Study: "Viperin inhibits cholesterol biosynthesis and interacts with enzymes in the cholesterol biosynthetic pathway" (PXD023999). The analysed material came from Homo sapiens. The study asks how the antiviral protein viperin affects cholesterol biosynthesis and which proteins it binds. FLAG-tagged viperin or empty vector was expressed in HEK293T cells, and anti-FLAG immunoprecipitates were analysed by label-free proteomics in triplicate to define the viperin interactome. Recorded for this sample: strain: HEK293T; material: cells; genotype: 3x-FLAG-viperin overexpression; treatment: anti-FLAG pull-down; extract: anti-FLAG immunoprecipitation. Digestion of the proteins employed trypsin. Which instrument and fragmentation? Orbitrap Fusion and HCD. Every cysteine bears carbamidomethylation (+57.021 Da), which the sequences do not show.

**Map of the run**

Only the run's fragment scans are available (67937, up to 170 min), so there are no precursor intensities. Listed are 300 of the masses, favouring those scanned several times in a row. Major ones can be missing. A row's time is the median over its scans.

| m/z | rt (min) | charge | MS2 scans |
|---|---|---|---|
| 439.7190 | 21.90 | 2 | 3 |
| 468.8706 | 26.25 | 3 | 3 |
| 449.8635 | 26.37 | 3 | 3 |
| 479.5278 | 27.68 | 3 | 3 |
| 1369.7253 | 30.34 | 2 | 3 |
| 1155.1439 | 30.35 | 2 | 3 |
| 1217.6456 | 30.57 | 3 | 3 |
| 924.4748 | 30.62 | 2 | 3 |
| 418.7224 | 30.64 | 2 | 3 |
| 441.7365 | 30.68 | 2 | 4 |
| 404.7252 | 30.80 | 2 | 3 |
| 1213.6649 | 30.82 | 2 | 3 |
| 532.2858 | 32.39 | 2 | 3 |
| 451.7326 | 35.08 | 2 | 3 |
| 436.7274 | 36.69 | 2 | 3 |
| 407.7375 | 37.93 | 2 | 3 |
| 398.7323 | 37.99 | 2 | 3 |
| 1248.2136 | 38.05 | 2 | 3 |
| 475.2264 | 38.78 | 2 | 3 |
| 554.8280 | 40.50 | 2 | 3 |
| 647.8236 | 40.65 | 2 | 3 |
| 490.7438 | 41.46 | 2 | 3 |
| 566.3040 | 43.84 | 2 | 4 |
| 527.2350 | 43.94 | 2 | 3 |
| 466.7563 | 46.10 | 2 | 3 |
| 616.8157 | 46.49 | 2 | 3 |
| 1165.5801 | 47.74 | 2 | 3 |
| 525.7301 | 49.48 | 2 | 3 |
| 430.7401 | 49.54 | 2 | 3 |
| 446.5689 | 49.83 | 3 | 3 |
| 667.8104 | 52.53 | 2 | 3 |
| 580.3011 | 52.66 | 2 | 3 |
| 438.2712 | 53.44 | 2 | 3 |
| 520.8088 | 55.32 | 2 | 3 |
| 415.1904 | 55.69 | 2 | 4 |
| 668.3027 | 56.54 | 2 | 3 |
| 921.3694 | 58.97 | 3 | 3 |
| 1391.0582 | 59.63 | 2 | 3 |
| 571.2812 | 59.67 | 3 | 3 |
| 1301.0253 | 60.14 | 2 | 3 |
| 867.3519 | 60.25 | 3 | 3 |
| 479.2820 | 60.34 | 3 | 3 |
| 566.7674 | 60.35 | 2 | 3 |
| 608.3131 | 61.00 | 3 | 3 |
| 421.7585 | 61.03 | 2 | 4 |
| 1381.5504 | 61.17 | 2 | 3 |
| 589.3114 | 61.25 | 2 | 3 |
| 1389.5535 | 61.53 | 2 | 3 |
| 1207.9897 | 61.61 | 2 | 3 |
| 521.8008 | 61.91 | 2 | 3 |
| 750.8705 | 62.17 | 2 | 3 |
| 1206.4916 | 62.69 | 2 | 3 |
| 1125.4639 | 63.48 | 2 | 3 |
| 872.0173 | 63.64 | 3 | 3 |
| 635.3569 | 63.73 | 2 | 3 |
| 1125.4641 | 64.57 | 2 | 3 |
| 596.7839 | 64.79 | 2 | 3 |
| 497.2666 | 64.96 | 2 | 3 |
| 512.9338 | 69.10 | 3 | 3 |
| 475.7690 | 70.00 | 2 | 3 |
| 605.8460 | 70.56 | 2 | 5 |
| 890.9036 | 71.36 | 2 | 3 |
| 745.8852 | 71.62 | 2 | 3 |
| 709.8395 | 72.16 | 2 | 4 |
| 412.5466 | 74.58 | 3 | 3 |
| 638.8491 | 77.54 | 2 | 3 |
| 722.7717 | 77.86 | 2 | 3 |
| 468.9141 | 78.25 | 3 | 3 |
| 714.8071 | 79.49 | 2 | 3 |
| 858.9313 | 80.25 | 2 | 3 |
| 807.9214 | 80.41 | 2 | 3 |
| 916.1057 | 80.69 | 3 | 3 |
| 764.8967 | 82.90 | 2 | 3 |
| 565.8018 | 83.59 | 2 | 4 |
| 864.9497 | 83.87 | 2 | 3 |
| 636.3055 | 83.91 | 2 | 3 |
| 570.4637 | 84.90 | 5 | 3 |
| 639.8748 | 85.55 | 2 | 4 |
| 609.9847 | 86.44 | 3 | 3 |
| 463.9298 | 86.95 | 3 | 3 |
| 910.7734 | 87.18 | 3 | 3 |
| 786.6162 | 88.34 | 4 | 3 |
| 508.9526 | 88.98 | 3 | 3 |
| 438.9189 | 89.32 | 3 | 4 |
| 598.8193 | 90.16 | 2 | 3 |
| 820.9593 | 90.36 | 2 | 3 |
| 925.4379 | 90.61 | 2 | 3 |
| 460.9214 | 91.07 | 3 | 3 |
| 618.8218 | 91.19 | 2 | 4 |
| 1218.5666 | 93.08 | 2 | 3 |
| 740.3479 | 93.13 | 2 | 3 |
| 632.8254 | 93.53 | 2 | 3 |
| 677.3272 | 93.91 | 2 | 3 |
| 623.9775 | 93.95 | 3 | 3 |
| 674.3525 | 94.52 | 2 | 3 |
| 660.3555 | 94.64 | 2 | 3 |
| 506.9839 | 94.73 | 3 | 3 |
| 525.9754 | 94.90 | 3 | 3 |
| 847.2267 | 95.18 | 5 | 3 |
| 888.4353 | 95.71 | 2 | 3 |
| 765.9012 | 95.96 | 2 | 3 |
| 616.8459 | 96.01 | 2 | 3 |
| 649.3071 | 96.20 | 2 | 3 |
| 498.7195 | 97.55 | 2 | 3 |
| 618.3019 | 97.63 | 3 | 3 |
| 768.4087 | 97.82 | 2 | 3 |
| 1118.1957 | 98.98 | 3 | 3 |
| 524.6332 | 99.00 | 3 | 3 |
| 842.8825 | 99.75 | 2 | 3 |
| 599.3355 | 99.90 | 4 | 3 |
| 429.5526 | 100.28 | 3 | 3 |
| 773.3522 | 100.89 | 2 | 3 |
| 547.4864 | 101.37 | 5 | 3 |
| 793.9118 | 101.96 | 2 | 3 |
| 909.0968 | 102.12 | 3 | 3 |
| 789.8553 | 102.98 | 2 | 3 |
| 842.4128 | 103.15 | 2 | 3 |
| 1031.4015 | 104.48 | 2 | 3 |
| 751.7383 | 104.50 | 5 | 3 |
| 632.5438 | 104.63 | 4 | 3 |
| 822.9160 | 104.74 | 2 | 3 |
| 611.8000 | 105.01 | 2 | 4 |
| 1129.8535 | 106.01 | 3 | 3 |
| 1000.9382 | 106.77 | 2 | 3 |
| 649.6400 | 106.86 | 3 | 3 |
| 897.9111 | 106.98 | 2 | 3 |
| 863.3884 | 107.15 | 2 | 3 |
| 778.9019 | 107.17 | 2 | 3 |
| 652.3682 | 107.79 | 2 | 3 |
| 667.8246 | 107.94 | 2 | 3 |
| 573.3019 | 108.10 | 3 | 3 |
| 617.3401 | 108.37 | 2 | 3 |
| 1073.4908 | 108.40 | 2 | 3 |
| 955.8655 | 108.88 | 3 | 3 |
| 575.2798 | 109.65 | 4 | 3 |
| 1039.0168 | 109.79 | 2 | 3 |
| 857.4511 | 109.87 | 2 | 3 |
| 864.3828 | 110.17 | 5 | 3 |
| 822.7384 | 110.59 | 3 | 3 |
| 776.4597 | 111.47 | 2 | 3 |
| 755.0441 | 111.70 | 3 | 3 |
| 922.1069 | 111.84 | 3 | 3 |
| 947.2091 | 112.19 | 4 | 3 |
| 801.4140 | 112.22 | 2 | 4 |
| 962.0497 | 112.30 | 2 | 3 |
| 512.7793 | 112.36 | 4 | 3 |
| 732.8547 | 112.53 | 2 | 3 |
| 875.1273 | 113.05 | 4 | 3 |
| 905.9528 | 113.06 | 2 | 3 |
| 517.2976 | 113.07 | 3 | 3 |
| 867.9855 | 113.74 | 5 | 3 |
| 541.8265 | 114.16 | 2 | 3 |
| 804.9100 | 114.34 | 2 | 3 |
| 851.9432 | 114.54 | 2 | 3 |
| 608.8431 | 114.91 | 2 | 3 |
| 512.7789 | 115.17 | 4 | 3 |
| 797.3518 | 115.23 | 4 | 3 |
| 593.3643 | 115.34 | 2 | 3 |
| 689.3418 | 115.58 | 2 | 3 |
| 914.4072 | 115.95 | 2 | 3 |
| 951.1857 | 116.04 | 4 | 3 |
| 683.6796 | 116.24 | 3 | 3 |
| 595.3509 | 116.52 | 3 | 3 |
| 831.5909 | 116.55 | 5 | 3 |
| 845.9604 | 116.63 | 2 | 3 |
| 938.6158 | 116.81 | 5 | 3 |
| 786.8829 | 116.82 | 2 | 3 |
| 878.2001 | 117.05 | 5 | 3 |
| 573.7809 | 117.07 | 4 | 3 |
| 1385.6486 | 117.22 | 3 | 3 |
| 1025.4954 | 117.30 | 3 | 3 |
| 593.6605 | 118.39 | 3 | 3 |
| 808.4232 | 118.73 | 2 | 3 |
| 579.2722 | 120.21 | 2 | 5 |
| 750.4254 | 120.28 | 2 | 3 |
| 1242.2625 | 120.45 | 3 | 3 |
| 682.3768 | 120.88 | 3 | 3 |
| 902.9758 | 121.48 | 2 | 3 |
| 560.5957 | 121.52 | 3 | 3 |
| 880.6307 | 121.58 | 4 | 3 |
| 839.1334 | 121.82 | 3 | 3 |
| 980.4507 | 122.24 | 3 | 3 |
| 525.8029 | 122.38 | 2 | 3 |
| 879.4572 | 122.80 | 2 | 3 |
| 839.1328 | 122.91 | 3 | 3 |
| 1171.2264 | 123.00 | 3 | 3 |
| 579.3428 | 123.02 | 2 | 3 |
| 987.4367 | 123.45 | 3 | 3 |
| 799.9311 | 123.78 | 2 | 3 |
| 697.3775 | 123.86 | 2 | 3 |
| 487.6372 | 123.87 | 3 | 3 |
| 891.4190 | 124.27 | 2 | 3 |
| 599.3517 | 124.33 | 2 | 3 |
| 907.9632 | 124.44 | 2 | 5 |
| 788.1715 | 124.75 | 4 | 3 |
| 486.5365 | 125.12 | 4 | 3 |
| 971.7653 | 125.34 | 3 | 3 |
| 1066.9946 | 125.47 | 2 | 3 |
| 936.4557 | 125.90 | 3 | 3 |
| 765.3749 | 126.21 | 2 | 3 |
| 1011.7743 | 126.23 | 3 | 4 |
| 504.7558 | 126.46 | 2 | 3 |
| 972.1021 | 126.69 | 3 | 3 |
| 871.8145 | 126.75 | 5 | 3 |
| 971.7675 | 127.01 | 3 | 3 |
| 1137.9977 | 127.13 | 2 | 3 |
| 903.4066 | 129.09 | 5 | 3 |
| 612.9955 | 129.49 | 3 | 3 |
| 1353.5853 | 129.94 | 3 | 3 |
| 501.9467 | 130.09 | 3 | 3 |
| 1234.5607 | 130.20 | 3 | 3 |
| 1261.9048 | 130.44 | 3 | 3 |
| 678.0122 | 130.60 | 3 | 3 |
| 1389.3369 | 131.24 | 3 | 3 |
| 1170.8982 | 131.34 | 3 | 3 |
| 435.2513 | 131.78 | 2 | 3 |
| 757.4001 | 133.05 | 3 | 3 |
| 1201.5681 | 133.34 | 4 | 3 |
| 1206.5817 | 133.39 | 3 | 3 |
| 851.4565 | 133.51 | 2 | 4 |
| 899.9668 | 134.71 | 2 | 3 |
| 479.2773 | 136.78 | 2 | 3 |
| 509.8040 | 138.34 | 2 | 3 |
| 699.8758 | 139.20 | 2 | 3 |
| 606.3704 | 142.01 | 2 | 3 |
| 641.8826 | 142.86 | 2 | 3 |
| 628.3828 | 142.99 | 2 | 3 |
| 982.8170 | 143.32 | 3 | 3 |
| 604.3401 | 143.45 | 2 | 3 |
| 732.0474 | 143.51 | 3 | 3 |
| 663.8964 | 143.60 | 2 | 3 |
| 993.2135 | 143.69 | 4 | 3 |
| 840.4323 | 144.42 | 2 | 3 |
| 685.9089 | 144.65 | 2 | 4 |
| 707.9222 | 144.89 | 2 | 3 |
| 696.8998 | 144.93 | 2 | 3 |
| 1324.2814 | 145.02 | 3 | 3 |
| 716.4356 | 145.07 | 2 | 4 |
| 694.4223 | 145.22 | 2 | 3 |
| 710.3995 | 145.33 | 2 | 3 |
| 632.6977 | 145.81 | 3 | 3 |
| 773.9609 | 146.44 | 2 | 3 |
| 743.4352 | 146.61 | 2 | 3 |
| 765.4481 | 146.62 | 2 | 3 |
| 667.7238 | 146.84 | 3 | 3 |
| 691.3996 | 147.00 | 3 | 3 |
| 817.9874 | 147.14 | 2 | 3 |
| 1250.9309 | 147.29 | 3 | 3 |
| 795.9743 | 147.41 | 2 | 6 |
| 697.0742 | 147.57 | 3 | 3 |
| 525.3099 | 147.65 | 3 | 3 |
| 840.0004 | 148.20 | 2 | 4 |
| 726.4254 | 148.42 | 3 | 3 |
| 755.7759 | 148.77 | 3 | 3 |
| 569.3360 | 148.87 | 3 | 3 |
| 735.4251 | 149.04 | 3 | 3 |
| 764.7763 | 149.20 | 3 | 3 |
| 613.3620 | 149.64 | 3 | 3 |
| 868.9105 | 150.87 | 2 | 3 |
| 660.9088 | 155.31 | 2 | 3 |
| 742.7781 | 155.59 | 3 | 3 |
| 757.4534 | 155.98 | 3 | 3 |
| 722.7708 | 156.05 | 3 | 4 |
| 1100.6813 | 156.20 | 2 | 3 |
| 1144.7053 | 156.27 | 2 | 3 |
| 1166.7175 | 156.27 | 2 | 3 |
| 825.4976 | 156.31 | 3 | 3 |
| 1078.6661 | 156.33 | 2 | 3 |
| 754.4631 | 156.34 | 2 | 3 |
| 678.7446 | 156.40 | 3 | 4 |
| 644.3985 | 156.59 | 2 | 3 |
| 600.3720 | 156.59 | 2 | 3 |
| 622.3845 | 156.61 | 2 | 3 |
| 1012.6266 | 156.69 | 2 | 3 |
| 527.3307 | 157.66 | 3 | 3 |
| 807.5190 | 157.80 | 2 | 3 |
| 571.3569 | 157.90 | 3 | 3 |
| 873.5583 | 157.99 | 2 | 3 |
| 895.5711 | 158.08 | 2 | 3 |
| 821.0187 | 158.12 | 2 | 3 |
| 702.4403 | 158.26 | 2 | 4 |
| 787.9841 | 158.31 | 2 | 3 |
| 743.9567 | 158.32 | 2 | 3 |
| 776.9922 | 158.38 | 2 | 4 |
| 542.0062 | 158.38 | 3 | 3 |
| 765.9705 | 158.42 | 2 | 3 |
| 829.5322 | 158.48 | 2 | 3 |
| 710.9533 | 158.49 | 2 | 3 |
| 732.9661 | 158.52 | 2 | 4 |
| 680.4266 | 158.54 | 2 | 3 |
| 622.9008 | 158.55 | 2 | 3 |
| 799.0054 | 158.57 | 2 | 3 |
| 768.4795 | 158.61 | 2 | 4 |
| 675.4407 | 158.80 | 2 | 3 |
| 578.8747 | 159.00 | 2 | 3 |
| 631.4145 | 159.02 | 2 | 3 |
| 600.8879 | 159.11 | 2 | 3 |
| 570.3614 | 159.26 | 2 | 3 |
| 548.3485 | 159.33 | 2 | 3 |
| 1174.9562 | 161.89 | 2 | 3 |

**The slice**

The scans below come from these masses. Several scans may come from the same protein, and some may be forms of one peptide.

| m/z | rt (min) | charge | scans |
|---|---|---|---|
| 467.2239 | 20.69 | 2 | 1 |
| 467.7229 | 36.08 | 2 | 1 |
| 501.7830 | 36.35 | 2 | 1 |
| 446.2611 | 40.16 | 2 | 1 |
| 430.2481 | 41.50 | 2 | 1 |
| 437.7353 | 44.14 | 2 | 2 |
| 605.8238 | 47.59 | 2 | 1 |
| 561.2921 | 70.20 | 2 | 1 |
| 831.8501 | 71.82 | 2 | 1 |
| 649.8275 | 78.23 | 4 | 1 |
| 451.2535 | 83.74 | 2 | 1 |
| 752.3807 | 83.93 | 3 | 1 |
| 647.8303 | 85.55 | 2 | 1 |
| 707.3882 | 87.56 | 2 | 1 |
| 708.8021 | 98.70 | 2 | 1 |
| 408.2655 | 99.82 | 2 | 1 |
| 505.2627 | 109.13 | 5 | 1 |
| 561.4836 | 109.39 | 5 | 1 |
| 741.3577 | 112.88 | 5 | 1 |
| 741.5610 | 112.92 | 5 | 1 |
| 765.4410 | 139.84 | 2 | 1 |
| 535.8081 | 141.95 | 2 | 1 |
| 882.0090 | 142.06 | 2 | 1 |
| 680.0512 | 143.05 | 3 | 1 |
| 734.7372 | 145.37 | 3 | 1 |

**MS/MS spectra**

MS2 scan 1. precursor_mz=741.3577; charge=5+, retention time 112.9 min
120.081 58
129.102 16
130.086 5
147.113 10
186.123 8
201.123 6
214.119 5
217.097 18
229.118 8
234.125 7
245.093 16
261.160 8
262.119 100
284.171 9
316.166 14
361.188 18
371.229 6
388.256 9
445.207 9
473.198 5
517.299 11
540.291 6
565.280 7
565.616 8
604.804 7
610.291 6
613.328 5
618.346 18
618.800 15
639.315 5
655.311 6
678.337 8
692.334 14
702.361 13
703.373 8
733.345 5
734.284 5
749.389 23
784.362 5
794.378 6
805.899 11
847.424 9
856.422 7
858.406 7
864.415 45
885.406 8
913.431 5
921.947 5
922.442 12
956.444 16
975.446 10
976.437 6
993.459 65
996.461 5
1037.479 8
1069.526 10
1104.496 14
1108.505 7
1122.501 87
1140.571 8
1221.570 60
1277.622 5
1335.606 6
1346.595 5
Annotation: 120.081 = immonium F | 129.102 = y1-H2O | 130.086 = y1-NH3 | 147.113 = y1 | 284.171 = y2 | 540.291 = y4 | 610.291 = b10-NH3²⁺ | 618.800 = b10²⁺ | 639.315 = y11²⁺ | 655.311 = y5 | 692.334 = b11²⁺ | 703.373 = b6 | 784.362 = y6 | 794.378 = y14-NH3²⁺ | 805.899 = b13²⁺ | 847.424 = b14-H2O²⁺ | 856.422 = b14²⁺ | 858.406 = y15-NH3²⁺ | 885.406 = y7 | 913.431 = b15-NH3²⁺ | 921.947 = b15²⁺ | 922.442 = y16-NH3²⁺ | 956.444 = y8 | 996.461 = y17²⁺ | 1069.526 = y9 | 1140.571 = y10 | 1277.622 = y11
Best candidate: KIDAFQHMQHFVQTMQQQAQHAIATEDQQHK, 0.99
Apparently also in the isolation window: FNVEEDMTEQIK/2 at m/z 741.84, with 262.119 = b2 | 361.188 = b3 | 388.256 = y3 | 517.299 = y4 | 618.346 = y5 | 749.389 = y6 | 864.415 = y7 | 993.459 = y8 | 1122.501 = y9 | 1221.570 = y10 | 1335.606 = y11

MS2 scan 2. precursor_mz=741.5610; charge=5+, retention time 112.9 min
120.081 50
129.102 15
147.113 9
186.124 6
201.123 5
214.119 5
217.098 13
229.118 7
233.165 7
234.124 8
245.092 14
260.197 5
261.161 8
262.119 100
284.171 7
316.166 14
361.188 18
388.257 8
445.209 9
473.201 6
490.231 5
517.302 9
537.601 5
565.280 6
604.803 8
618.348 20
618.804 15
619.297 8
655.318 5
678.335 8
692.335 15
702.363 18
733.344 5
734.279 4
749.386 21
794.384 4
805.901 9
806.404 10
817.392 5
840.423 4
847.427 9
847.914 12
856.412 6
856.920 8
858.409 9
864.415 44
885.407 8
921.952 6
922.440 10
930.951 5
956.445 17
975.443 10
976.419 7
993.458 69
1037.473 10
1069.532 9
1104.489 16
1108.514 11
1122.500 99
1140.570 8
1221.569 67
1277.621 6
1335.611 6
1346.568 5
Annotation: 120.081 = immonium F | 129.102 = y1-H2O | 147.113 = y1 | 284.171 = y2 | 537.601 = b13³⁺ | 618.804 = b10²⁺ | 655.318 = y5 | 692.335 = b11²⁺ | 733.344 = b12-NH3²⁺ | 794.384 = y14-NH3²⁺ | 805.901 = b13²⁺ | 806.404 = b13²⁺ isotope | 840.423 = b7 | 847.427 = b14-H2O²⁺ | 847.914 = b14-NH3²⁺ | 856.412 = b14²⁺ | 856.920 = b14²⁺ isotope | 858.409 = y15-NH3²⁺ | 885.407 = y7 | 921.952 = b15²⁺ | 922.440 = y16-NH3²⁺ | 930.951 = y16²⁺ | 956.445 = y8 | 1069.532 = y9 | 1140.570 = y10 | 1277.621 = y11
Best candidate: KIDAFQHMQHFVQTMQQQAQHAIATEDQQHK via the M+1 peak, 0.90

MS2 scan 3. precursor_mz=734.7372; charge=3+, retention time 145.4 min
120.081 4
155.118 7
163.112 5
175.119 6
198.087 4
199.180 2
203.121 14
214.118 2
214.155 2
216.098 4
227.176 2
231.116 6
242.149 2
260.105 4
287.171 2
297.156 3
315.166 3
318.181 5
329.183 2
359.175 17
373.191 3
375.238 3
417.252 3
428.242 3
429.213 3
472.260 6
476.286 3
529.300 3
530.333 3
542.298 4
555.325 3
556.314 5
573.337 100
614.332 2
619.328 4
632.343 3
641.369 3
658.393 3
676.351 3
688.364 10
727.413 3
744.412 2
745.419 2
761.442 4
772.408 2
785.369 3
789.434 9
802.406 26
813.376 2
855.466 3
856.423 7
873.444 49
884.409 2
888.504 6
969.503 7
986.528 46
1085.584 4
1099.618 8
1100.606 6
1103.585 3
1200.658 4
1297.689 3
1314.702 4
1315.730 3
Annotation: 120.081 = immonium F | 175.119 = y1 | 198.087 = int. NT-H2O | 199.180 = int. LL-CO | 203.121 = a2 | 214.118 = int. VN | 214.155 = int. QL-CO | 216.098 = int. NT | 227.176 = int. LL | 231.116 = b2 | 242.149 = int. QL | 260.105 = int. MQ | 287.171 = y5²⁺ | 297.156 = int. VNT-H2O | 315.166 = int. VNT | 318.181 = int. LFG | 329.183 = int. NTL | 359.175 = b3 | 373.191 = int. MQL | 375.238 = y3 | 417.252 = int. FGLV | 472.260 = b4 | 476.286 = y4 | 555.325 = y5-H2O | 556.314 = y5-NH3 | 573.337 = y5 | 619.328 = b5 | 676.351 = b6 | 688.364 = y6 | 761.442 = a7 | 772.408 = b7-NH3 | 789.434 = b7 | 802.406 = y7 | 856.423 = y8-NH3 | 873.444 = y8 | 888.504 = b8 | 969.503 = y9-NH3 | 986.528 = y9 | 1085.584 = b10-H2O | 1099.618 = y10 | 1103.585 = b10 | 1200.658 = y11 | 1314.702 = y12
Best candidate: VMQLFGLVNTLLANDPTSLR, 0.99

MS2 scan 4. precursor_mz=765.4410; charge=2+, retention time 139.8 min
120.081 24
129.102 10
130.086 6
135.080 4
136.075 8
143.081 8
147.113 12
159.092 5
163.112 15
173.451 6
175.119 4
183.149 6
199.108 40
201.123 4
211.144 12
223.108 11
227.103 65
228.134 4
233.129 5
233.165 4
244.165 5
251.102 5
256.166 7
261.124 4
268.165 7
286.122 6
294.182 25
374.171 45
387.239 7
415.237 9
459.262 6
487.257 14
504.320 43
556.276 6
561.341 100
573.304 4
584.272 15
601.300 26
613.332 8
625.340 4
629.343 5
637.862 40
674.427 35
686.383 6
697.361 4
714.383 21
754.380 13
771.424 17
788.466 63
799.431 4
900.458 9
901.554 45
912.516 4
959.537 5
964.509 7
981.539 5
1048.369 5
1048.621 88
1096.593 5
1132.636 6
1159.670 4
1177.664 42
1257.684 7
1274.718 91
Annotation: 120.081 = immonium F | 129.102 = y1-H2O | 130.086 = y1-NH3 | 143.081 = b2 | 147.113 = y1 | 183.149 = int. IP-CO | 199.108 = int. PE-CO | 211.144 = int. IP | 227.103 = int. PE | 228.134 = int. LN | 256.166 = b3 | 268.165 = int. IGP | 294.182 = y2 | 374.171 = int. PEF | 415.237 = int. GPLF | 487.257 = int. IPEF | 504.320 = y4 | 561.341 = y5 | 601.300 = int. PEFLN | 637.862 = y11²⁺ | 674.427 = y6 | 714.383 = int. PEFLNI | 788.466 = y7 | 901.554 = y8 | 1048.621 = y9 | 1177.664 = y10 | 1257.684 = y11-NH3 | 1274.718 = y11
Best candidate: AAIPEFLNIGPLFK, 0.99

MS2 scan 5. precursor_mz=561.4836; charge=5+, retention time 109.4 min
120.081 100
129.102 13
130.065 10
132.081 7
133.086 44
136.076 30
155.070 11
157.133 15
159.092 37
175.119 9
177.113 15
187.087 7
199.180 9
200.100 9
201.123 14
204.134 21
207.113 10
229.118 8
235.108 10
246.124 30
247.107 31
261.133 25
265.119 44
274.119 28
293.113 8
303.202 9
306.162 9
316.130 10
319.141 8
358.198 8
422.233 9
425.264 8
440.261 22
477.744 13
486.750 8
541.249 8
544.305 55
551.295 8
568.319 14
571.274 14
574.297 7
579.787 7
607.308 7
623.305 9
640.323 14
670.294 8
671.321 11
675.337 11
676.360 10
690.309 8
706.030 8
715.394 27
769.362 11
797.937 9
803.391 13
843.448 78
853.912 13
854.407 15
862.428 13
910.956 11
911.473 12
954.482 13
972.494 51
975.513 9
Annotation: 175.119 = y1 | 425.264 = y3 | 607.308 = y15³⁺ | 671.321 = y11²⁺ | 676.360 = y5 | 853.912 = y14²⁺ | 854.407 = y14²⁺ isotope | 862.428 = y7 | 975.513 = y8
Best candidate: GSVEEAVQALIDLHNHDLGENHHLR, 0.90

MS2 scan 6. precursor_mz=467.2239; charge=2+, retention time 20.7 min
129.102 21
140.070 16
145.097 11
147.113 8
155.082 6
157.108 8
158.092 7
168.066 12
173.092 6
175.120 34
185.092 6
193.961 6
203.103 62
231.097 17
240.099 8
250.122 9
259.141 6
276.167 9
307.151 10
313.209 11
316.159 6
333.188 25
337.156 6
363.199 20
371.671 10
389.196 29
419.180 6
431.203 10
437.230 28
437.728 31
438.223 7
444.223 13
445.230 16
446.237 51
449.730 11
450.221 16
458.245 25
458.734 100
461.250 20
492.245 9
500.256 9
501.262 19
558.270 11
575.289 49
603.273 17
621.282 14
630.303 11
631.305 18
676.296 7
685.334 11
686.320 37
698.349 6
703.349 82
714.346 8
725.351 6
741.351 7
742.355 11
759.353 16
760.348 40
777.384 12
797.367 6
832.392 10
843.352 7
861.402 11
Annotation: 157.108 = y1-H2O | 158.092 = y1-NH3 | 175.120 = y1 | 203.103 = a2 | 231.097 = b2 | 259.141 = y2-NH3 | 276.167 = y2 | 316.159 = y3-NH3 | 333.188 = y3 | 444.223 = y4-NH3 | 461.250 = y4 | 558.270 = y5-NH3 | 575.289 = y5 | 685.334 = y6-H2O | 686.320 = y6-NH3 | 703.349 = y6 | 832.392 = y7
Best candidate: TEQNQGTR, 0.99

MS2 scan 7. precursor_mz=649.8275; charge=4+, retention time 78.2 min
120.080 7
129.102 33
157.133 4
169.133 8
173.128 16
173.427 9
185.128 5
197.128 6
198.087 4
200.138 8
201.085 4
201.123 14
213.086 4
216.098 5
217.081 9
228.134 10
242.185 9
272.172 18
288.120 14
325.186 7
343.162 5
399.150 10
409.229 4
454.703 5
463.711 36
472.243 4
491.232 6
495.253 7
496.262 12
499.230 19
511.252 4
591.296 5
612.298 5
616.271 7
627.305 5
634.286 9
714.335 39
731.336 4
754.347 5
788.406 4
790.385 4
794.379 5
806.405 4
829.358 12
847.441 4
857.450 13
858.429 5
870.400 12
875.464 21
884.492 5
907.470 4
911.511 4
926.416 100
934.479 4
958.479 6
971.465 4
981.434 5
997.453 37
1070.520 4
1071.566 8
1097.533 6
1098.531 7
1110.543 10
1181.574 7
Annotation: 120.080 = immonium F | 157.133 = int. AL-CO | 169.133 = int. PV-CO | 185.128 = int. AL | 197.128 = int. PV | 198.087 = int. QS-H2O | 200.138 = int. VQ-CO | 201.085 = int. EA | 213.086 = int. PD | 216.098 = int. QS | 217.081 = int. SE | 228.134 = int. VQ | 242.185 = b2 | 272.172 = y2 | 288.120 = int. SEA | 325.186 = int. PVQ | 343.162 = int. PSAS | 409.229 = y3 | 454.703 = y8-H2O²⁺ | 463.711 = y8²⁺ | 496.262 = y4 | 499.230 = y9²⁺ | 591.296 = y11²⁺ | 612.298 = int. PVQSEA | 627.305 = y5 | 714.335 = y6 | 754.347 = y14-H2O²⁺ | 829.358 = y7 | 857.450 = b9-H2O | 858.429 = b9-NH3 | 875.464 = b9 | 926.416 = y8 | 997.453 = y9 | 1110.543 = y10 | 1181.574 = y11
Best candidate: LKPSASFGSPVQSEALAPDSMSHPR, 0.99

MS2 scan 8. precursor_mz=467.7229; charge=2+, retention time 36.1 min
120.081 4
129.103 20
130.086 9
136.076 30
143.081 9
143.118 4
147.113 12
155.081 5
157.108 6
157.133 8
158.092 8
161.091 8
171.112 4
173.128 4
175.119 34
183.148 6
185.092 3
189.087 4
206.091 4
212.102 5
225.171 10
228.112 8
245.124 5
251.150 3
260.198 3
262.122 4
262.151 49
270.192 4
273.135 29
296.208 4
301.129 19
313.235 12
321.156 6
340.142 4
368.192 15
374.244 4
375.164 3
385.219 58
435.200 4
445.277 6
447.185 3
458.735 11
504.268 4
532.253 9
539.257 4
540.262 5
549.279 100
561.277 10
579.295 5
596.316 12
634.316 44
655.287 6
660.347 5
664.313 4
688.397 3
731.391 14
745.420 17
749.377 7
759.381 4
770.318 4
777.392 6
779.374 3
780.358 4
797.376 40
Annotation: 136.076 = immonium Y | 157.108 = y1-H2O | 158.092 = y1-NH3 | 175.119 = y1 | 245.124 = y2-NH3 | 262.151 = y2 | 273.135 = a2 | 301.129 = b2 | 340.142 = b3-H2O | 447.185 = y4-NH3 | 540.262 = b5-H2O | 634.316 = y6 | 655.287 = b6-H2O | 779.374 = y7-H2O | 780.358 = y7-NH3 | 797.376 = y7
Best candidate: HYGLSDSR, 0.98
Apparently also in the isolation window: RIDPNYR/2 at m/z 467.25, with 270.192 = b2 | 385.219 = b3 | 549.279 = y4 | 596.316 = b5 | 759.381 = b6 | 777.392 = y6

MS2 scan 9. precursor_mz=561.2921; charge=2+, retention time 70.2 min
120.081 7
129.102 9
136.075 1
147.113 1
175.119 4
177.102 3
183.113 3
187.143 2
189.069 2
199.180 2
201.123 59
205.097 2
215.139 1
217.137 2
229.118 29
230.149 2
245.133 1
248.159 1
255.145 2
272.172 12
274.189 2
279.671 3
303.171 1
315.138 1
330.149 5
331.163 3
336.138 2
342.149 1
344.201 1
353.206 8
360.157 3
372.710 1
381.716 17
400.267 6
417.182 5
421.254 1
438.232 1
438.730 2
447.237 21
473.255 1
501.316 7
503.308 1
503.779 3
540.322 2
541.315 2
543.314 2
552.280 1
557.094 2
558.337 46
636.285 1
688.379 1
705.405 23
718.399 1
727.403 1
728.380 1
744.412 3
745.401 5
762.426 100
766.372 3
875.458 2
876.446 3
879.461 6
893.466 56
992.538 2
Annotation: 120.081 = immonium F | 175.119 = y1 | 177.102 = int. GF-CO | 189.069 = int. MG | 201.123 = a2 | 205.097 = int. GF | 217.137 = int. LM-CO | 229.118 = b2 | 230.149 = int. TK | 245.133 = int. LM | 255.145 = y2-NH3 | 272.172 = y2 | 279.671 = y5²⁺ | 336.138 = int. MGF | 342.149 = b3-H2O | 344.201 = y6-H2O²⁺ | 353.206 = y6²⁺ | 360.157 = b3 | 372.710 = y7-H2O²⁺ | 381.716 = y7²⁺ | 400.267 = y3 | 417.182 = b4 | 438.232 = y8-H2O²⁺ | 447.237 = y8²⁺ | 501.316 = y4 | 503.779 = y9²⁺ | 540.322 = y5-H2O | 541.315 = y5-NH3 | 558.337 = y5 | 688.379 = y6-NH3 | 705.405 = y6 | 744.412 = y7-H2O | 745.401 = y7-NH3 | 762.426 = y7 | 875.458 = y8-H2O | 876.446 = y8-NH3 | 893.466 = y8
Best candidate: DLMGFGTKPR, 0.99

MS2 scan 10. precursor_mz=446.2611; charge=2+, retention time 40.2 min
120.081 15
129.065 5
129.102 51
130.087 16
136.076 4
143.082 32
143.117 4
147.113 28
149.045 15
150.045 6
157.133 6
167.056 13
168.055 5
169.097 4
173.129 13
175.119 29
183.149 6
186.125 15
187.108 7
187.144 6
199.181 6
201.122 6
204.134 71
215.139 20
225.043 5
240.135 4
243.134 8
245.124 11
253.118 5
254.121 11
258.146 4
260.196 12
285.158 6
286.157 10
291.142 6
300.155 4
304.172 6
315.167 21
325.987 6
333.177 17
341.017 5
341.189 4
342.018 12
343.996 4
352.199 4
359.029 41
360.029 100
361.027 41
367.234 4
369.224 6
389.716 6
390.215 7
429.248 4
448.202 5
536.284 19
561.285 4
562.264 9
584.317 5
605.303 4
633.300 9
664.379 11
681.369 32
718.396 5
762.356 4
Annotation: none made
Best candidate: not identified

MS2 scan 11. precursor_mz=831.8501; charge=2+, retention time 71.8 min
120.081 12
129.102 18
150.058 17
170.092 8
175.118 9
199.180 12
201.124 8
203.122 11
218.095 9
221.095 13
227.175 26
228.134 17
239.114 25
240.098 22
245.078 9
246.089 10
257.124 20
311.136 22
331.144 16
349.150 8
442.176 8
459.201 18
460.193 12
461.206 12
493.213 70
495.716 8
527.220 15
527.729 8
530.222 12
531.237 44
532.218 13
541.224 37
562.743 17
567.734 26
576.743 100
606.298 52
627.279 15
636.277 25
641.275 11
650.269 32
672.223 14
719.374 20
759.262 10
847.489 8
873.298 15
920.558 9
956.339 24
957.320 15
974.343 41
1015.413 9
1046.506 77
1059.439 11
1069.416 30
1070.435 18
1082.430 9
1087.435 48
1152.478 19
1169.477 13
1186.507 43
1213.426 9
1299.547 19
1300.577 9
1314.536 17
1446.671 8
Annotation: 150.058 = y1 | 218.095 = a2 | 221.095 = y2 | 246.089 = b2 | 331.144 = y3-H2O | 349.150 = y3 | 459.201 = y4-H2O | 460.193 = y4-NH3 | 672.223 = b5 | 759.262 = b6 | 873.298 = b7 | 956.339 = b8-H2O | 957.320 = b8-NH3 | 974.343 = b8 | 1069.416 = b9-H2O | 1087.435 = b9 | 1169.477 = b10-NH3 | 1186.507 = b10 | 1314.536 = b11
Best candidate: NMCEHSNTLVQQAM, 0.90

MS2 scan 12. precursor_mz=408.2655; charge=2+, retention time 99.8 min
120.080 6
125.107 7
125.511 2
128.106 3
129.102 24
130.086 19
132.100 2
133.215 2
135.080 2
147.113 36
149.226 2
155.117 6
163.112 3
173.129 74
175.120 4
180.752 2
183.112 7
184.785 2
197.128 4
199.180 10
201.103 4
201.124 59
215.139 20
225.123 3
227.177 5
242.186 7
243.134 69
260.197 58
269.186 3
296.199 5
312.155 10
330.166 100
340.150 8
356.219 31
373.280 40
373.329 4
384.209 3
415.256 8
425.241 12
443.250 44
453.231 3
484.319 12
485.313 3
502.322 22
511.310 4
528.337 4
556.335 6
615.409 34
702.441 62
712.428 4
Annotation: 129.102 = y1-H2O | 130.086 = y1-NH3 | 147.113 = y1 | 173.129 = a2 | 183.112 = b2-H2O | 199.180 = int. LL-CO | 201.124 = b2 | 215.139 = int. LE-CO | 225.123 = int. LE-H2O | 227.177 = int. LL | 242.186 = y2-H2O | 243.134 = int. LE | 260.197 = y2 | 296.199 = b3-H2O | 312.155 = int. SLE-H2O | 330.166 = int. SLE | 356.219 = int. LEL | 373.280 = y3 | 415.256 = a4 | 425.241 = b4-H2O | 443.250 = b4 | 502.322 = y4 | 528.337 = a5 | 556.335 = b5 | 615.409 = y5 | 702.441 = y6
Best candidate: LSLELLK, 0.98

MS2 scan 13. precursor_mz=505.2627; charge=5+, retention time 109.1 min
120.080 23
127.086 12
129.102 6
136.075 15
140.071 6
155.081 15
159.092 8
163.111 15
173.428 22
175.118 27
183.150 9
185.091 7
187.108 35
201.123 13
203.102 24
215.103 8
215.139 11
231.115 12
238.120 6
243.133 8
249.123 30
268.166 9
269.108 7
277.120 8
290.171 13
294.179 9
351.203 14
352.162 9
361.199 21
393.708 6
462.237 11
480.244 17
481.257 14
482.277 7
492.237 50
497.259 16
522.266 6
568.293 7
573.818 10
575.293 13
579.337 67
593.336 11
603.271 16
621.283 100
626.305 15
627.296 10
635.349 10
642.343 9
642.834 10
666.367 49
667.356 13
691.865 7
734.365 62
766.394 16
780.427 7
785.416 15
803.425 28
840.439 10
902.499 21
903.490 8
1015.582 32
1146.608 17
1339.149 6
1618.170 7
Annotation: 127.086 = a2 | 155.081 = b2 | 175.118 = y1 | 268.166 = b3 | 290.171 = y5²⁺ | 351.203 = b4-H2O | 352.162 = int. DVH | 393.708 = y7-NH3²⁺ | 480.244 = b5-H2O | 481.257 = int. VHML | 482.277 = y4 | 573.818 = y10²⁺ | 579.337 = y5 | 593.336 = b6-H2O | 642.343 = y11²⁺ | 666.367 = y6 | 691.865 = y12²⁺ | 785.416 = y7-H2O | 803.425 = y7 | 902.499 = y8 | 1015.582 = y9 | 1146.608 = y10
Best candidate: GPLTELEDVADVHMLVHSPAHVR, 0.99

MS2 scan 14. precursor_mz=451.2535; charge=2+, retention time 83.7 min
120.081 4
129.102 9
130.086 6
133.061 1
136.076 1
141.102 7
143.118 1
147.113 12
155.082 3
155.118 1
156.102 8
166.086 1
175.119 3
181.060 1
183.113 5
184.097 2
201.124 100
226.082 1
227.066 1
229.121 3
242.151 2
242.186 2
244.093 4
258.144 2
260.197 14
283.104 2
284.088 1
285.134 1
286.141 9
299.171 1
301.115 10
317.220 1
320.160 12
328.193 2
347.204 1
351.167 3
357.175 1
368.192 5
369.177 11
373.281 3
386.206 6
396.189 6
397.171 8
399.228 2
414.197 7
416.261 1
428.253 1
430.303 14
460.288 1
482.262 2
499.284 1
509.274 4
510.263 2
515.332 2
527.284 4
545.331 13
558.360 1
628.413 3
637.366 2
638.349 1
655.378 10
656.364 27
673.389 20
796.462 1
Annotation: 129.102 = y1-H2O | 130.086 = y1-NH3 | 147.113 = y1 | 201.124 = a2 | 229.121 = b2 | 242.151 = int. IQ | 242.186 = y2-H2O | 244.093 = int. QD | 260.197 = y2 | 286.141 = int. DGL | 301.115 = int. QDG | 328.193 = y6-H2O²⁺ | 357.175 = b3 | 373.281 = y3 | 414.197 = int. IQDG | 430.303 = y4 | 545.331 = y5 | 655.378 = y6-H2O | 656.364 = y6-NH3 | 673.389 = y6
Best candidate: DIQDGLLK, 0.99

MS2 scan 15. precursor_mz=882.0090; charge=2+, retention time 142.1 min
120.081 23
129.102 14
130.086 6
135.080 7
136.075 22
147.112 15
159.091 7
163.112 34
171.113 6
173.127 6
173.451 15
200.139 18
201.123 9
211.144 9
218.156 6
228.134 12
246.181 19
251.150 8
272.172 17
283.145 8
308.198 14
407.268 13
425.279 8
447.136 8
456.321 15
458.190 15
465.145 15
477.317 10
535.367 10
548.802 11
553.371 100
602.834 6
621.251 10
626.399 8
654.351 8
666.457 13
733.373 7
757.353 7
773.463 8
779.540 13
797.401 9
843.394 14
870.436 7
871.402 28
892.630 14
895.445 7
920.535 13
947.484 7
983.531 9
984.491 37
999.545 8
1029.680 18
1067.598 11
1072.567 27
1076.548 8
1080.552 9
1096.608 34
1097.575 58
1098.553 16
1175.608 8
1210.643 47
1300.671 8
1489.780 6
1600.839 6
Annotation: 129.102 = y1-H2O | 130.086 = y1-NH3 | 136.075 = immonium Y | 147.112 = y1 | 200.139 = a2 | 211.144 = int. LP | 228.134 = b2 | 246.181 = y2 | 251.150 = int. LH | 308.198 = int. LPP | 407.268 = int. PPIV | 456.321 = y4 | 458.190 = b4 | 477.317 = int. LHLL | 553.371 = y5 | 621.251 = b5 | 654.351 = b11²⁺ | 666.457 = y6 | 779.540 = y7 | 871.402 = b7 | 892.630 = y8 | 984.491 = b8 | 1029.680 = y9 | 1080.552 = b9-NH3 | 1097.575 = b9 | 1210.643 = b10
Best candidate: NLDDYLHLLLPPIVK, 0.99

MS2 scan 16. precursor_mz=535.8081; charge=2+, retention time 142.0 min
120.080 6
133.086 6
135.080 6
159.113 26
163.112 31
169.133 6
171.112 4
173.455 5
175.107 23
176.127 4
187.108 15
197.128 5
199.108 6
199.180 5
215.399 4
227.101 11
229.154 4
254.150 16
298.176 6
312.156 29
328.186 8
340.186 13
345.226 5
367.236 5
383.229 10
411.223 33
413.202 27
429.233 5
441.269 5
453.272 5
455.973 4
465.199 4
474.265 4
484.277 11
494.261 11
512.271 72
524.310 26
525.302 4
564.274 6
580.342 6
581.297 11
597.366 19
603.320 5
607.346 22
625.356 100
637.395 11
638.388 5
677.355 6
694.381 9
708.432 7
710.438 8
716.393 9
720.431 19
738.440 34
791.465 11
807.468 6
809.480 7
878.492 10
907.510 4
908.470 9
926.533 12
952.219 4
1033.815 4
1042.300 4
Annotation: 159.113 = int. SV-CO | 169.133 = int. PV-CO | 171.112 = a2 | 175.107 = y2 | 187.108 = int. SV | 197.128 = int. PV | 199.108 = b2 | 298.176 = b3 | 312.156 = int. PVD | 328.186 = int. DVI | 411.223 = int. PVDV | 413.202 = b4 | 441.269 = int. DVIL | 484.277 = a5 | 494.261 = b5-H2O | 512.271 = b5 | 524.310 = int. PVDVI | 607.346 = b6-H2O | 625.356 = b6 | 637.395 = int. PVDVIL | 720.431 = b7-H2O | 738.440 = b7 | 791.465 = b8-H2O | 809.480 = b8 | 878.492 = b9-H2O
Best candidate: TPVDVILASVG, 0.99

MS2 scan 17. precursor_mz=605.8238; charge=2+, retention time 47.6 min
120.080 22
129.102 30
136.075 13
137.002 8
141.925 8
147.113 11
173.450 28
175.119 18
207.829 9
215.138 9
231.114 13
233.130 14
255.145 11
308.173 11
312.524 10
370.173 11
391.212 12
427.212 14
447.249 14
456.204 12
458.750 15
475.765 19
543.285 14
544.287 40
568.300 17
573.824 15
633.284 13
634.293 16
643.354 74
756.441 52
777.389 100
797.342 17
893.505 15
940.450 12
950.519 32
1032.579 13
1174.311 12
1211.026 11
Annotation: 175.119 = y1 | 233.130 = a2 | 255.145 = y2-NH3 | 308.173 = int. LGH | 370.173 = int. SNAP | 391.212 = b4-CH4SO | 447.249 = y8²⁺ | 475.765 = y9²⁺ | 544.287 = y5 | 568.300 = b5 | 573.824 = prec-CH4SO²⁺ | 643.354 = y6 | 756.441 = y7 | 893.505 = y8 | 950.519 = y9
Best candidate: M(ox)LGHLVSNAPR, 0.99

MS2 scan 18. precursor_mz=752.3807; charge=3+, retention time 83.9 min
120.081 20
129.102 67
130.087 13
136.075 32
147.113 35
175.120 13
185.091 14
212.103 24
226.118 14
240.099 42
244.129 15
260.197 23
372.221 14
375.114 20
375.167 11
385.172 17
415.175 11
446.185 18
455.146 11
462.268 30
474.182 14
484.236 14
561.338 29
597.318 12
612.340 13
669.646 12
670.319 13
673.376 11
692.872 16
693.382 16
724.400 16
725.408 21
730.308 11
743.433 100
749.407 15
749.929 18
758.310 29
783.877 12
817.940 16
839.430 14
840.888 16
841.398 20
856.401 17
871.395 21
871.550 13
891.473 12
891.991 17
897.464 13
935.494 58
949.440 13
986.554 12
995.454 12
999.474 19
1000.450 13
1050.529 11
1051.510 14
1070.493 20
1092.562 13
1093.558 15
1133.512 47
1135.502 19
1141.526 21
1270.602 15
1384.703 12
Annotation: 120.081 = immonium F | 129.102 = y1-H2O | 130.087 = y1-NH3 | 147.113 = y1 | 260.197 = y2 | 372.221 = y7²⁺ | 375.114 = b4 | 385.172 = int. PSAE | 446.185 = a5 | 474.182 = b5 | 484.236 = int. PSAEV | 692.872 = y14²⁺ | 725.408 = y7-H2O | 743.433 = y7 | 749.407 = y15²⁺ | 758.310 = b7 | 817.940 = y16²⁺ | 871.395 = b8 | 891.473 = y17²⁺ | 986.554 = y9 | 1070.493 = b11 | 1141.526 = b12
Best candidate: SDDGVFHIGAAAQDKPSAEVLK, 0.99
Apparently also in the isolation window: HGGYKPSDEHKTDLNPDNLQGGDDLDPNYVLSSR/5 at m/z 751.55, with 175.120 = y1 | 415.175 = b4 | 462.268 = y4 | 561.338 = y5 | 724.400 = y6 | 935.494 = y8

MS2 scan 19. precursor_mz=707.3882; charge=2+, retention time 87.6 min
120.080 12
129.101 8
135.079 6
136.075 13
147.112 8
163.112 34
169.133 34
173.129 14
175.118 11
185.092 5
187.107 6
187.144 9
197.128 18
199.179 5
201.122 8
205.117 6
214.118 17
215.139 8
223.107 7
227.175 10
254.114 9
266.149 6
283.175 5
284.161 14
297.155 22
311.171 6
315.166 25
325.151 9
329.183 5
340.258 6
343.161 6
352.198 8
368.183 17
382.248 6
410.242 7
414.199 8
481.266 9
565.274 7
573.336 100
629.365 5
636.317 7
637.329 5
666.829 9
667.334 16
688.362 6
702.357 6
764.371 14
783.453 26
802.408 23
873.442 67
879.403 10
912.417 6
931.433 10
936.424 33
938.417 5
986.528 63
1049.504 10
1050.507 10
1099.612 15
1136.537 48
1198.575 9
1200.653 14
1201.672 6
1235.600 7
Against scan 3, this peptide measures about 788.43 Da lighter. Shared peaks include that scan's y1, y5, y6, y7, y8, y9, y10 and y11. Moved by the same mass: scan 3's b10 to 315.166 (b3 here).
Annotation: 175.118 = y1 | 214.118 = b2 | 297.155 = b3-H2O | 311.171 = int. NTL-H2O | 315.166 = b3 | 329.183 = int. NTL | 410.242 = b4-H2O | 414.199 = int. LAND | 573.336 = y5 | 688.362 = y6 | 802.408 = y7 | 873.442 = y8 | 986.528 = y9 | 1099.612 = y10 | 1200.653 = y11
Best candidate: VNTLLANDPTSLR, 0.99

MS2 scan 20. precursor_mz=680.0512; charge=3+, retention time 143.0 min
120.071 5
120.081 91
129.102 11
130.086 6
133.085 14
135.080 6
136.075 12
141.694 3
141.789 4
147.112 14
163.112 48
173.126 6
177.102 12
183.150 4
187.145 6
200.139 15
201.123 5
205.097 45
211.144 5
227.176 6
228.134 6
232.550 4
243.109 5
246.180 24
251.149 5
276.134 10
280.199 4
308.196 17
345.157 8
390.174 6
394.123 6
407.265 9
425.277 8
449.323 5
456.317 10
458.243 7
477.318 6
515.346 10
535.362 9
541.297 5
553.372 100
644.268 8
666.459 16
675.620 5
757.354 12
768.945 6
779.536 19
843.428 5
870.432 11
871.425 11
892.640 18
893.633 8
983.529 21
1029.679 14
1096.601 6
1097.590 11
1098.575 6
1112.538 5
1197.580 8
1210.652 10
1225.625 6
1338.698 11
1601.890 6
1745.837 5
Relative to scan 15, this peptide measures about 275.13 Da heavier. The peaks in common include scan 15's y1, y2, y4, y5, y6, y7 and y9.
Annotation: 120.081 = immonium F | 129.102 = y1-H2O | 130.086 = y1-NH3 | 136.075 = immonium Y | 147.112 = y1 | 177.102 = a2 | 183.150 = int. LP-CO | 200.139 = int. NL-CO | 205.097 = b2 | 211.144 = int. LP | 227.176 = int. LL | 228.134 = int. NL | 243.109 = int. GAN | 246.180 = y2 | 251.149 = int. LH | 276.134 = b3 | 308.196 = int. LPP | 390.174 = b4 | 394.123 = int. DDY | 407.265 = int. PPIV | 456.317 = y4 | 477.318 = int. LHLL | 515.346 = y9²⁺ | 553.372 = y5 | 666.459 = y6 | 779.536 = y7 | 1029.679 = y9
Best candidate: FGANLDDYLHLLLPPIVK, 0.99

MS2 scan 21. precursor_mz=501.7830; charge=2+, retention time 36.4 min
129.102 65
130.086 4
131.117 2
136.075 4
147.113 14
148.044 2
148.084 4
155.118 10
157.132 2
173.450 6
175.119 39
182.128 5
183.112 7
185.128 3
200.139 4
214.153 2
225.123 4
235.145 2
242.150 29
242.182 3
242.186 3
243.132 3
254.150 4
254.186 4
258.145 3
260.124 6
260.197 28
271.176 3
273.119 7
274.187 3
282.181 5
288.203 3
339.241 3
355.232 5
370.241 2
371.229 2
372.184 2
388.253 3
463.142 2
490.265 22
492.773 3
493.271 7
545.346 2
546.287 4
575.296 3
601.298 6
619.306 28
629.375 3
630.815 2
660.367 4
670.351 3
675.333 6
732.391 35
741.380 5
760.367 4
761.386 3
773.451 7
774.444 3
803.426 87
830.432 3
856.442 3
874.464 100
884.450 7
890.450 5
Annotation: 157.132 = int. AL-CO | 175.119 = y1 | 182.128 = b2-H2O | 183.112 = b2-NH3 | 185.128 = int. AL | 200.139 = b2 | 225.123 = int. LE-H2O | 243.132 = int. LE | 254.150 = b3-NH3 | 271.176 = b3 | 273.119 = y2-NH3 | 372.184 = y3-NH3 | 490.265 = y4 | 492.773 = prec-H2O²⁺ | 493.271 = prec-NH3²⁺ | 601.298 = y5-H2O | 619.306 = y5 | 732.391 = y6 | 803.426 = y7 | 874.464 = y8
Best candidate: KAALETVDR, 0.99

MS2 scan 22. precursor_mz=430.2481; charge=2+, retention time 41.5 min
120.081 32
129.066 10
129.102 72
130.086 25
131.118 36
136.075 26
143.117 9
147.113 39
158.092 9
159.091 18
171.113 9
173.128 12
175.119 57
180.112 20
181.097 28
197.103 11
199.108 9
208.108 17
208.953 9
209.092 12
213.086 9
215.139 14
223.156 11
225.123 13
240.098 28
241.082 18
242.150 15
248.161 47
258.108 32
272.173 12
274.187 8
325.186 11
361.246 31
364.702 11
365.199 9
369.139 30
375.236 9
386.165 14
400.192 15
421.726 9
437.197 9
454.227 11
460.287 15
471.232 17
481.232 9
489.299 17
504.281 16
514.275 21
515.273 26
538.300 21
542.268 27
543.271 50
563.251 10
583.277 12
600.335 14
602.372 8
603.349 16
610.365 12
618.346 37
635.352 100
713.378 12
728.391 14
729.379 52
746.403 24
Annotation: 129.102 = y1-H2O | 130.086 = y1-NH3 | 147.113 = y1 | 225.123 = b2-NH3 | 242.150 = b2 | 248.161 = y2 | 361.246 = y3 | 364.702 = y6-H2O²⁺ | 386.165 = int. QEQ | 489.299 = y4 | 600.335 = y5-H2O | 618.346 = y5 | 713.378 = b6 | 728.391 = y6-H2O | 729.379 = y6-NH3 | 746.403 = y6
Best candidate: LQEQLTK, 0.90 / IQEQITK, 0.10
Leucine and isoleucine cannot be told apart here.

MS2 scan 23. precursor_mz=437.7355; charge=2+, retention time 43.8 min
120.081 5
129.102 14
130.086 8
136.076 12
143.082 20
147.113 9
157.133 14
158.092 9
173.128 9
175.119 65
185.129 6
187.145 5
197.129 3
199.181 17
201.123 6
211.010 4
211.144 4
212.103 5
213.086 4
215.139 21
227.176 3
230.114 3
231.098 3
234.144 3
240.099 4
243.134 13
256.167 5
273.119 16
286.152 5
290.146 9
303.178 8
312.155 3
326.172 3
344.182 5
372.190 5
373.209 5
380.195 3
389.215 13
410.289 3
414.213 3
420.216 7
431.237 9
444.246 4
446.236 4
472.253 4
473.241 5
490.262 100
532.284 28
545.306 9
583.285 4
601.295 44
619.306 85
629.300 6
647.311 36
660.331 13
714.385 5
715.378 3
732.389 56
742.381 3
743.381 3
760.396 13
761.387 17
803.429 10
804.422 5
Compared with scan 21, the neutral mass is about 128.10 Da lighter. Recurring here: scan 21's y1, y4, y5, y6 and y7. Shifted by that mass: scan 21's b3 to 143.082 (b2 here).
Annotation: 143.082 = b2 | 157.133 = int. AL-CO | 158.092 = y1-NH3 | 173.128 = int. TV-CO | 175.119 = y1 | 185.129 = int. AL | 201.123 = int. TV | 213.086 = int. ET-H2O | 215.139 = int. LE-CO | 231.098 = int. ET | 243.134 = int. LE | 256.167 = b3 | 273.119 = y2-NH3 | 290.146 = y2 | 326.172 = int. LET-H2O | 344.182 = int. LET | 372.190 = y3-NH3 | 389.215 = y3 | 472.253 = y4-H2O | 473.241 = y4-NH3 | 490.262 = y4 | 601.295 = y5-H2O | 619.306 = y5 | 714.385 = y6-H2O | 732.389 = y6 | 803.429 = y7
Best candidate: AALETVDR, 0.99

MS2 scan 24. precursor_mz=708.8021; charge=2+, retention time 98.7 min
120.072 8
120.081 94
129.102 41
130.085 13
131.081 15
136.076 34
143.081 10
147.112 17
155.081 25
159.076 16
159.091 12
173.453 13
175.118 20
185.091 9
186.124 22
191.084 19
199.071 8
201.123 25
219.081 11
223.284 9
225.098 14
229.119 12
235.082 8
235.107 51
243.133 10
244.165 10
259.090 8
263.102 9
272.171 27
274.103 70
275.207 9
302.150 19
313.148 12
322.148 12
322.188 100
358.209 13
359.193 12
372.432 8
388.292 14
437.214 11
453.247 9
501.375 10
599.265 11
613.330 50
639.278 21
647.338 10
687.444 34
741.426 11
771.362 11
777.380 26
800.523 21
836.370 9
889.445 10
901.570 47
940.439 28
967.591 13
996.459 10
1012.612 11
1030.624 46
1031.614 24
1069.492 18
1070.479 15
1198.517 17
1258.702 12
Annotation: 136.076 = immonium Y | 175.118 = y1 | 191.084 = a2 | 219.081 = b2 | 272.171 = y2 | 777.380 = y6 | 940.439 = y7 | 1069.492 = y8 | 1198.517 = y9
Best candidate: SMEEYTCMIPR, 0.85

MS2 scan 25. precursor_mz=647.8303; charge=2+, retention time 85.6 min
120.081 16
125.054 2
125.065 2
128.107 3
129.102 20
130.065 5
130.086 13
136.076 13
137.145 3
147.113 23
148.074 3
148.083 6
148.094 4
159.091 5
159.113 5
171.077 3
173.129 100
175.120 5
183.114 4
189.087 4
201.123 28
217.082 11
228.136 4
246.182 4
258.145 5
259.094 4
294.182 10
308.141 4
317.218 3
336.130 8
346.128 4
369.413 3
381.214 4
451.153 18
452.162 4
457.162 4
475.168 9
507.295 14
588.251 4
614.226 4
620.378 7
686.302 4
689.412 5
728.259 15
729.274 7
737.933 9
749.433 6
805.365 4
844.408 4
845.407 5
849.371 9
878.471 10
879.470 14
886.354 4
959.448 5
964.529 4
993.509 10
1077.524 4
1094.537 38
Annotation: 120.081 = immonium F | 129.102 = y1-H2O | 130.086 = y1-NH3 | 147.113 = y1 | 173.129 = a2 | 183.114 = b2-H2O | 189.087 = int. TD-CO | 201.123 = b2 | 217.082 = int. TD | 228.136 = int. IN | 246.182 = y2 | 259.094 = int. EE | 346.128 = int. TDE | 475.168 = int. TDEE | 507.295 = y4 | 620.378 = y5 | 878.471 = y7 | 1077.524 = y9-NH3 | 1094.537 = y9
Best candidate: TVTDEEINFVK, 0.99

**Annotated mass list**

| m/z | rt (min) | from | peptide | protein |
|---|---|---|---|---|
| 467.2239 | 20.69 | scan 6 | TEQNQGTR | MTOR |
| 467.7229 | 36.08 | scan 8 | HYGLSDSR | MTF2 |
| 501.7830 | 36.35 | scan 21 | KAALETVDR | MTOR |
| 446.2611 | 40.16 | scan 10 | not assigned | - |
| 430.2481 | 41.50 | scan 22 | LQEQLTK | BLTP3A (or a close relative) |
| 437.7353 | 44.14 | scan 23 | AALETVDR | MTOR |
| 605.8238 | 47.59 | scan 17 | M(ox)LGHLVSNAPR | MTOR |
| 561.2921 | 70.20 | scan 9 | DLMGFGTKPR | MTOR |
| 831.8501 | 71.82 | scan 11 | NMCEHSNTLVQQAM | MTOR |
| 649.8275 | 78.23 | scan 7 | LKPSASFGSPVQSEALAPDSMSHPR | BLTP3A |
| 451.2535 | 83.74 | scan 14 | DIQDGLLK | MTOR |
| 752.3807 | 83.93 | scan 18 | SDDGVFHIGAAAQDKPSAEVLK | BLTP3A |
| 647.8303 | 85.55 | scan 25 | TVTDEEINFVK | USP28 |
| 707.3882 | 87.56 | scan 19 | VNTLLANDPTSLR | MTOR |
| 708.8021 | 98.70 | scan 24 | SMEEYTCMIPR | MTOR |
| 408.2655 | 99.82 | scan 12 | LSLELLK | MTOR (or a close relative) |
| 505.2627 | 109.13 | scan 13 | GPLTELEDVADVHMLVHSPAHVR | BLTP3A |
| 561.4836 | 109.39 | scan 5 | GSVEEAVQALIDLHNHDLGENHHLR | PTBP1 |
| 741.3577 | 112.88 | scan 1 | KIDAFQHMQHFVQTMQQQAQHAIATEDQQHK | MTOR |
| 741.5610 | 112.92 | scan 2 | KIDAFQHMQHFVQTMQQQAQHAIATEDQQHK via the M+1 peak | MTOR |
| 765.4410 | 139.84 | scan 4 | AAIPEFLNIGPLFK | COPG2 |
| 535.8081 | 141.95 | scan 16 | TPVDVILASVG | COPG2 |
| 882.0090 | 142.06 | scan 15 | NLDDYLHLLLPPIVK | MTOR |
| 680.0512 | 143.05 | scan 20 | FGANLDDYLHLLLPPIVK | MTOR |
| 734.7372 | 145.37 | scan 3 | VMQLFGLVNTLLANDPTSLR | MTOR |

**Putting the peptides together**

- Scans 1, 2, 3, 6, 9, 11, 12, 14, 15, 17, 19, 20, 21, 23 and 24: 14 peptides of Serine/threonine-protein kinase mTOR (MTOR, P42345). These scans cover residues 302-311, 534-541, 756-766, 874-881, 1103-1120, 1133-1141, 1287-1293, 1528-1538, 1710-1740, 1997-2010 and 2198-2217 of its 2549 residues. 1 of the peptides could also come from a close relative.
- Scans 4 and 16: 2 peptides of Coatomer subunit gamma-2 (COPG2, Q9UBF2). These scans cover residues 616-629 and 861-871 of its 871 residues.
- Scans 7, 13, 18 and 22: 4 peptides of Bridge-like lipid transfer protein family member 3A (BLTP3A, Q6BDS2). These scans cover residues 750-774, 805-827, 848-854 and 1355-1376 of its 1440 residues. 1 of the peptides could also come from a close relative.